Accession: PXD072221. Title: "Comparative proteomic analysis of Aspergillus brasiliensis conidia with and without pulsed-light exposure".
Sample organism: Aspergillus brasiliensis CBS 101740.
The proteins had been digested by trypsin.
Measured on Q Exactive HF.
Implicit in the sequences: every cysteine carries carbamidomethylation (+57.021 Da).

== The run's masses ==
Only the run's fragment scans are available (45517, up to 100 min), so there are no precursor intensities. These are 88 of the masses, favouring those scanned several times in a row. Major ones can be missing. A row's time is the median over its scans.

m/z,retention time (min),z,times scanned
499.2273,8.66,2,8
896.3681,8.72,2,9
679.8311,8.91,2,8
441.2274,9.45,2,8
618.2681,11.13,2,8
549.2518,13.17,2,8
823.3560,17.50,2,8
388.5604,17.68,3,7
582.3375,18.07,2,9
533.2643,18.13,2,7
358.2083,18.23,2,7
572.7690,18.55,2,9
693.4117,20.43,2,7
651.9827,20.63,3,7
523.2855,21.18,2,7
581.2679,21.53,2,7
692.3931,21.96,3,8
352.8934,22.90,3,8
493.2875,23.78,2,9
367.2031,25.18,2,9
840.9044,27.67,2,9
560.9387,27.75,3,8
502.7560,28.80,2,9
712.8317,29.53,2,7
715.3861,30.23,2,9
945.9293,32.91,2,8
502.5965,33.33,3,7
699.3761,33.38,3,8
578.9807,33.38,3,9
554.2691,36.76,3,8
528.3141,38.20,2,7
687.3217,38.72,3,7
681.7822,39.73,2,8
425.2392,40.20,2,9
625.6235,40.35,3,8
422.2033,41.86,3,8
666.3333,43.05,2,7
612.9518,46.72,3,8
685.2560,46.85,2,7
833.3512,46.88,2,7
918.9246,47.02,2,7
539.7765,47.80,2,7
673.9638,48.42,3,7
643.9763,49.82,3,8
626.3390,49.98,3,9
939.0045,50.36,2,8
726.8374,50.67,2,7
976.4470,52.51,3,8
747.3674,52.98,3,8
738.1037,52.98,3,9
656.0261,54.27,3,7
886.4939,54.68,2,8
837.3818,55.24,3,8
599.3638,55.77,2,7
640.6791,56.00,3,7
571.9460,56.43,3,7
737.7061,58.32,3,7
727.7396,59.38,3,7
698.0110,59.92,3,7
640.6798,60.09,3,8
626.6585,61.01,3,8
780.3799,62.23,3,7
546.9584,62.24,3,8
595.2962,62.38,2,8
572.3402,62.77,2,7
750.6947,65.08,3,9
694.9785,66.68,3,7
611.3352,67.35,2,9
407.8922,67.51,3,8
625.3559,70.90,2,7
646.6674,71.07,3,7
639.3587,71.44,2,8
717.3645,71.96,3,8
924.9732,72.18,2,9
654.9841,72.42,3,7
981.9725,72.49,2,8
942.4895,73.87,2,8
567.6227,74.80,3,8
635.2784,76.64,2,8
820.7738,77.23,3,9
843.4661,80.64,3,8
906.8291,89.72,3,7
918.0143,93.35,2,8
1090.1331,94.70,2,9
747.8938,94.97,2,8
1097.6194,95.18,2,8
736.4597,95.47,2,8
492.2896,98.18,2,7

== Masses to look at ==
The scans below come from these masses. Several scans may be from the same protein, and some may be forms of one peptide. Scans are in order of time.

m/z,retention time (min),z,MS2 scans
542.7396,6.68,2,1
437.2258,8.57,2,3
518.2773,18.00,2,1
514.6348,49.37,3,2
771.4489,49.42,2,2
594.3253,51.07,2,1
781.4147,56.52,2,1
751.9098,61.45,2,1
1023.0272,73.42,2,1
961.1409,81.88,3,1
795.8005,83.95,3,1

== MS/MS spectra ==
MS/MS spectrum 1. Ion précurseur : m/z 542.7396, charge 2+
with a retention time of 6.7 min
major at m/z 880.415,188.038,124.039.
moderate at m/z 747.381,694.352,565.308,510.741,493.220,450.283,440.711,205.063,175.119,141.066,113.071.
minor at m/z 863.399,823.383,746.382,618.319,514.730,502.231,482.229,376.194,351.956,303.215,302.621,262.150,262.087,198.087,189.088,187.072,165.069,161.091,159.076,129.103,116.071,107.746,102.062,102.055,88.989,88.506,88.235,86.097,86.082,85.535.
Call: GM(ox)GEEDFKR
Conf.: firm
Source protein: Serine hydroxymethyltransferase (ASPBRDRAFT_43425, A0A1L9UK25)
Annotated peaks:
E immonium	102.055
b2-CH4SO	141.066
y1	175.119
b3-CH4SO	198.087
b2	205.063
b3	262.087
y2	303.215
y7++	440.711
y3	450.283
p-CH4SO++	510.741
y4	565.308
y5	694.352
y6	823.383
y7-NH3	863.399
y7	880.415

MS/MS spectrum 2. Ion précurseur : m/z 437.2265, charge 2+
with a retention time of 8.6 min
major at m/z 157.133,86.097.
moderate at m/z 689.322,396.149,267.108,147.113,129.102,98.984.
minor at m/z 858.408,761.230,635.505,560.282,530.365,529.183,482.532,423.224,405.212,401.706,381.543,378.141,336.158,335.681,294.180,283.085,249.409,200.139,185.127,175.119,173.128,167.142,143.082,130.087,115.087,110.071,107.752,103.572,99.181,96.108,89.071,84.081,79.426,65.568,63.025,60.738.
Call: AIEHEFK
Conf.: firm
Source protein: Serine hydroxymethyltransferase (ASPBRDRAFT_43425, A0A1L9UK25)
Annotated peaks:
K-NH3 immonium	84.081
L/I immonium	86.097
H immonium	110.071
y1-H2O	129.102
y1-NH3	130.087
y1	147.113
a2	157.133
b2	185.127
int EH	267.108
y2	294.180
y5-H2O++	336.158
int EHE-H2O	378.141
int EHE	396.149
y6++	401.706
y3-H2O	405.212
y3	423.224
y4	560.282
y5	689.322

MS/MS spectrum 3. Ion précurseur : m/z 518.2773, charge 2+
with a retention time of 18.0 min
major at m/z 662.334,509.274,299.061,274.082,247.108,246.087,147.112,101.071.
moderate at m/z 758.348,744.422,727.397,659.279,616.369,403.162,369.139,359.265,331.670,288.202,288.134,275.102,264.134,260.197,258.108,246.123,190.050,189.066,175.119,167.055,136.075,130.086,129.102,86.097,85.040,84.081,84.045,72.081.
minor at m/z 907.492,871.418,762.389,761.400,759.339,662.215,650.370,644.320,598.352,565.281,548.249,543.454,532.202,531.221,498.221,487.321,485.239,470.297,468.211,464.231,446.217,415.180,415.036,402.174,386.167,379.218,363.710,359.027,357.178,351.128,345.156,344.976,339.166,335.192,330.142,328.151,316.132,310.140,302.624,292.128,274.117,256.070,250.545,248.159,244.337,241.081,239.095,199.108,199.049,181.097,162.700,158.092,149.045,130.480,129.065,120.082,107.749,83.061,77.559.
Call: QYQEQVIK
Conf.: firm
Source protein: Serine hydroxymethyltransferase (ASPBRDRAFT_43425, A0A1L9UK25)
Annotated peaks:
V immonium	72.081
E-H2O immonium	84.045
K-NH3 immonium	84.081
L/I immonium	86.097
a1	101.071
y1-H2O	129.102
y1-NH3	130.086
Y immonium	136.075
y1	147.112
int QE	258.108
y2	260.197
a2	264.134
b2-H2O	274.117
b2-NH3	275.102
b2	292.128
int EQV-H2O	339.166
int EQV	357.178
y3	359.265
y6-H2O++	363.710
int QEQ	386.167
b3-H2O	402.174
b3-NH3	403.162
y4-NH3	470.297
y4	487.321
p-H2O++	509.274
b4-H2O	531.221
b4-NH3	532.202
y5-H2O	598.352
y5	616.369
b5-H2O	659.279
y6-NH3	727.397
y6	744.422
b6-H2O	758.348
b6-NH3	759.339
b7-H2O	871.418
y7	907.492

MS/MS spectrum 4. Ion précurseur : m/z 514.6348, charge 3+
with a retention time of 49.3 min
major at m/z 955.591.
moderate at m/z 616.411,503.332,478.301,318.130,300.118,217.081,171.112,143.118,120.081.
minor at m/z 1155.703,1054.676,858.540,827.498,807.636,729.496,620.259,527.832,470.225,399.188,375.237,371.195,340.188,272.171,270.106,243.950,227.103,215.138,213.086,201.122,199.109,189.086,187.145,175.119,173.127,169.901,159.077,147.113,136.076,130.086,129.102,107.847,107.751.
Call: VASETVPEILSLRK
Conf.: firm
Source protein: Serine hydroxymethyltransferase (ASPBRDRAFT_43425, A0A1L9UK25)
Annotated peaks:
y1-H2O	129.102
y1-NH3	130.086
a2	143.118
y1	147.113
int AS	159.077
b2	171.112
int TV-CO	173.127
int SE-CO	189.086
int PE-CO	199.109
int TV	201.122
int SE	217.081
int PE	227.103
int SET-H2O	300.118
int SET	318.130
int PEI	340.188
b5-H2O	470.225
y8++	478.301
y4	503.332
y9++	527.832
y5	616.411
y6	729.496
y7	858.540
y8	955.591
y10	1155.703

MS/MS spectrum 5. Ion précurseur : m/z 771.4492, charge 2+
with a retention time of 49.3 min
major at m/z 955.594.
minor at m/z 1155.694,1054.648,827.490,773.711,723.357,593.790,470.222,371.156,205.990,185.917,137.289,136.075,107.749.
Call: VASETVPEILSLRK
Conf.: tentative
Source protein: Serine hydroxymethyltransferase (ASPBRDRAFT_43425, A0A1L9UK25), if the peptide is right
Annotated peaks:
b5-H2O	470.222
y8	955.594
y9	1054.648
y10	1155.694

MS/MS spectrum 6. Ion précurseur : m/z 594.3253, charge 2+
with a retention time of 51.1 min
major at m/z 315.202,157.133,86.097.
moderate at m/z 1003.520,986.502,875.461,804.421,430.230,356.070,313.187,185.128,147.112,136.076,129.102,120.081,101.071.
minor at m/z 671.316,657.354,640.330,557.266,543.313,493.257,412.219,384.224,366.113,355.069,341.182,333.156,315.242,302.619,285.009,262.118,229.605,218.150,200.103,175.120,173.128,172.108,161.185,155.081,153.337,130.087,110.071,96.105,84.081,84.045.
Call: ALQAFNLDPAK
Conf.: firm
Source protein: Serine hydroxymethyltransferase (ASPBRDRAFT_43425, A0A1L9UK25)
Annotated peaks:
Q-NH3 immonium	84.045
K-NH3 immonium	84.081
L/I immonium	86.097
Q immonium	101.071
F immonium	120.081
y1-H2O	129.102
y1-NH3	130.087
y1	147.112
a2	157.133
int QA-CO	172.108
b2	185.128
int QA	200.103
y2	218.150
int FN	262.118
b3	313.187
y3	315.202
int AFN	333.156
b4	384.224
y4-H2O	412.219
y4	430.230
y9-H2O++	493.257
y5	543.313
y6-NH3	640.330
y6	657.354
y7	804.421
y8	875.461
y9-NH3	986.502
y9	1003.520

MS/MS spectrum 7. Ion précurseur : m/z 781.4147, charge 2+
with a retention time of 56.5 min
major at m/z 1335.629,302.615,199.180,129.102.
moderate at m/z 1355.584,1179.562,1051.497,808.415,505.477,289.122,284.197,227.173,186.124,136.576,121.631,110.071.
Call: ILGVQDQWTTVSSK
Conf.: good
Source protein: Uncharacterized protein (ASPBRDRAFT_516784, A0A1L9UPW9)
Annotated peaks:
y1-H2O	129.102
a2	199.180
b2	227.173
b3	284.197
y7	808.415
y9	1051.497
y10	1179.562
y12	1335.629

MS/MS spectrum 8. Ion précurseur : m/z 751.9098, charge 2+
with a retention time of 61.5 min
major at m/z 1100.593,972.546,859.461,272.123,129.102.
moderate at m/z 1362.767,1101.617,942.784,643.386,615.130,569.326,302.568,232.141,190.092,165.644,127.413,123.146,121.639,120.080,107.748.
Call: STTLQISEGLGALGR
Conf.: good
Source protein: MTHFR SAM-binding regulatory domain-containing protein (ASPBRDRAFT_131500, A0A1L9UCF4)
Annotated peaks:
y2	232.141
b3-H2O	272.123
y7	643.386
y9	859.461
y10	972.546

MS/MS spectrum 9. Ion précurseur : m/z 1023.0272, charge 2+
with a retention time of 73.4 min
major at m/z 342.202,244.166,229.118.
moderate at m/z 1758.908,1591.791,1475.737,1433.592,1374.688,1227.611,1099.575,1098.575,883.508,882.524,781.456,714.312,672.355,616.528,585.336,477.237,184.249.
Call: VELLDTFESETPVAQAAPK
Conf.: firm
Source protein: Uncharacterized protein (ASPBRDRAFT_516784, A0A1L9UPW9)
Annotated peaks:
b2	229.118
y2	244.166
b3	342.202
int LDTF	477.237
y6	585.336
y8	781.456
y11	1098.575
y11 isotope	1099.575
y12	1227.611
y13	1374.688
y14	1475.737

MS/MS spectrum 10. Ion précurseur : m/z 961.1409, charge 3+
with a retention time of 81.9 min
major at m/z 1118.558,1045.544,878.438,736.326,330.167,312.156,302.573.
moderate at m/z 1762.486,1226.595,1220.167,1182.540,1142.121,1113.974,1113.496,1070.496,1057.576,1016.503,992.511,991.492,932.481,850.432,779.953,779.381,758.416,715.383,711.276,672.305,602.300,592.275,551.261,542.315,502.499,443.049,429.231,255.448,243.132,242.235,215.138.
Call: ESIVLIASENFTSHAVFDALGSPM(ox)SNK picked at isotope +1
Conf.: good
Source protein: Serine hydroxymethyltransferase (ASPBRDRAFT_43425, A0A1L9UK25)
Annotated peaks:
b3-H2O	312.156
b3	330.167
b4	429.231
b5	542.315
y5	592.275
y7	736.326
b19++	1016.503
y21++	1113.496
y11	1182.540
y23++	1226.595

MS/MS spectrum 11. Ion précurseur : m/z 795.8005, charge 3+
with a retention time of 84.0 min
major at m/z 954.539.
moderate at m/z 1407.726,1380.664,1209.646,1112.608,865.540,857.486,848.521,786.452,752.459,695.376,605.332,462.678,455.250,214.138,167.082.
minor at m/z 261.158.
Call: ALLLQNVLIPTPSAPAELVAQAR
Conf.: good
Source protein: PCI domain-containing protein (ASPBRDRAFT_43474, A0A1L9UKM1)
Annotated peaks:
y12++	605.332
y14-H2O++	695.376
b7	752.459
y7	786.452
b8-NH3	848.521
y8	857.486
b8	865.540
y9	954.539
y11	1112.608
y12	1209.646

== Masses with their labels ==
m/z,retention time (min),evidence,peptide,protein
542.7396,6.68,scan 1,GM(ox)GEEDFKR,Serine hydroxymethyltransferase (A0A1L9UK25)
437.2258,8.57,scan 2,AIEHEFK,Serine hydroxymethyltransferase (A0A1L9UK25)
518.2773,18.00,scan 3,QYQEQVIK,Serine hydroxymethyltransferase (A0A1L9UK25)
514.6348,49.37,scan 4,VASETVPEILSLRK,Serine hydroxymethyltransferase (A0A1L9UK25)
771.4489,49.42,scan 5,VASETVPEILSLRK (uncertain),"Serine hydroxymethyltransferase (A0A1L9UK25), if the peptide is right"
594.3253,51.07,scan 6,ALQAFNLDPAK,Serine hydroxymethyltransferase (A0A1L9UK25)
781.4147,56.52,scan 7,ILGVQDQWTTVSSK,Uncharacterized protein (A0A1L9UPW9)
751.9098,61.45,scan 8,STTLQISEGLGALGR,MTHFR SAM-binding regulatory domain-containing protein (A0A1L9UCF4)
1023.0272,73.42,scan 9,VELLDTFESETPVAQAAPK,Uncharacterized protein (A0A1L9UPW9)
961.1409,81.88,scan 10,ESIVLIASENFTSHAVFDALGSPM(ox)SNK picked at isotope +1,Serine hydroxymethyltransferase (A0A1L9UK25)
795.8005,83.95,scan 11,ALLLQNVLIPTPSAPAELVAQAR,PCI domain-containing protein (A0A1L9UKM1)

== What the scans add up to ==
- Scans 1, 2, 3, 4, 6 and 10: 6 peptides of Serine hydroxymethyltransferase (ASPBRDRAFT_43425, A0A1L9UK25). These scans cover residues 38-64, 92-102, 318-325, 329-335, 404-412 and 445-458 of its 471 residues. Scan 5 may belong here too.
- Scans 7 and 9: 2 peptides of Uncharacterized protein (ASPBRDRAFT_516784, A0A1L9UPW9). These scans cover residues 287-305 and 321-334 of its 396 residues.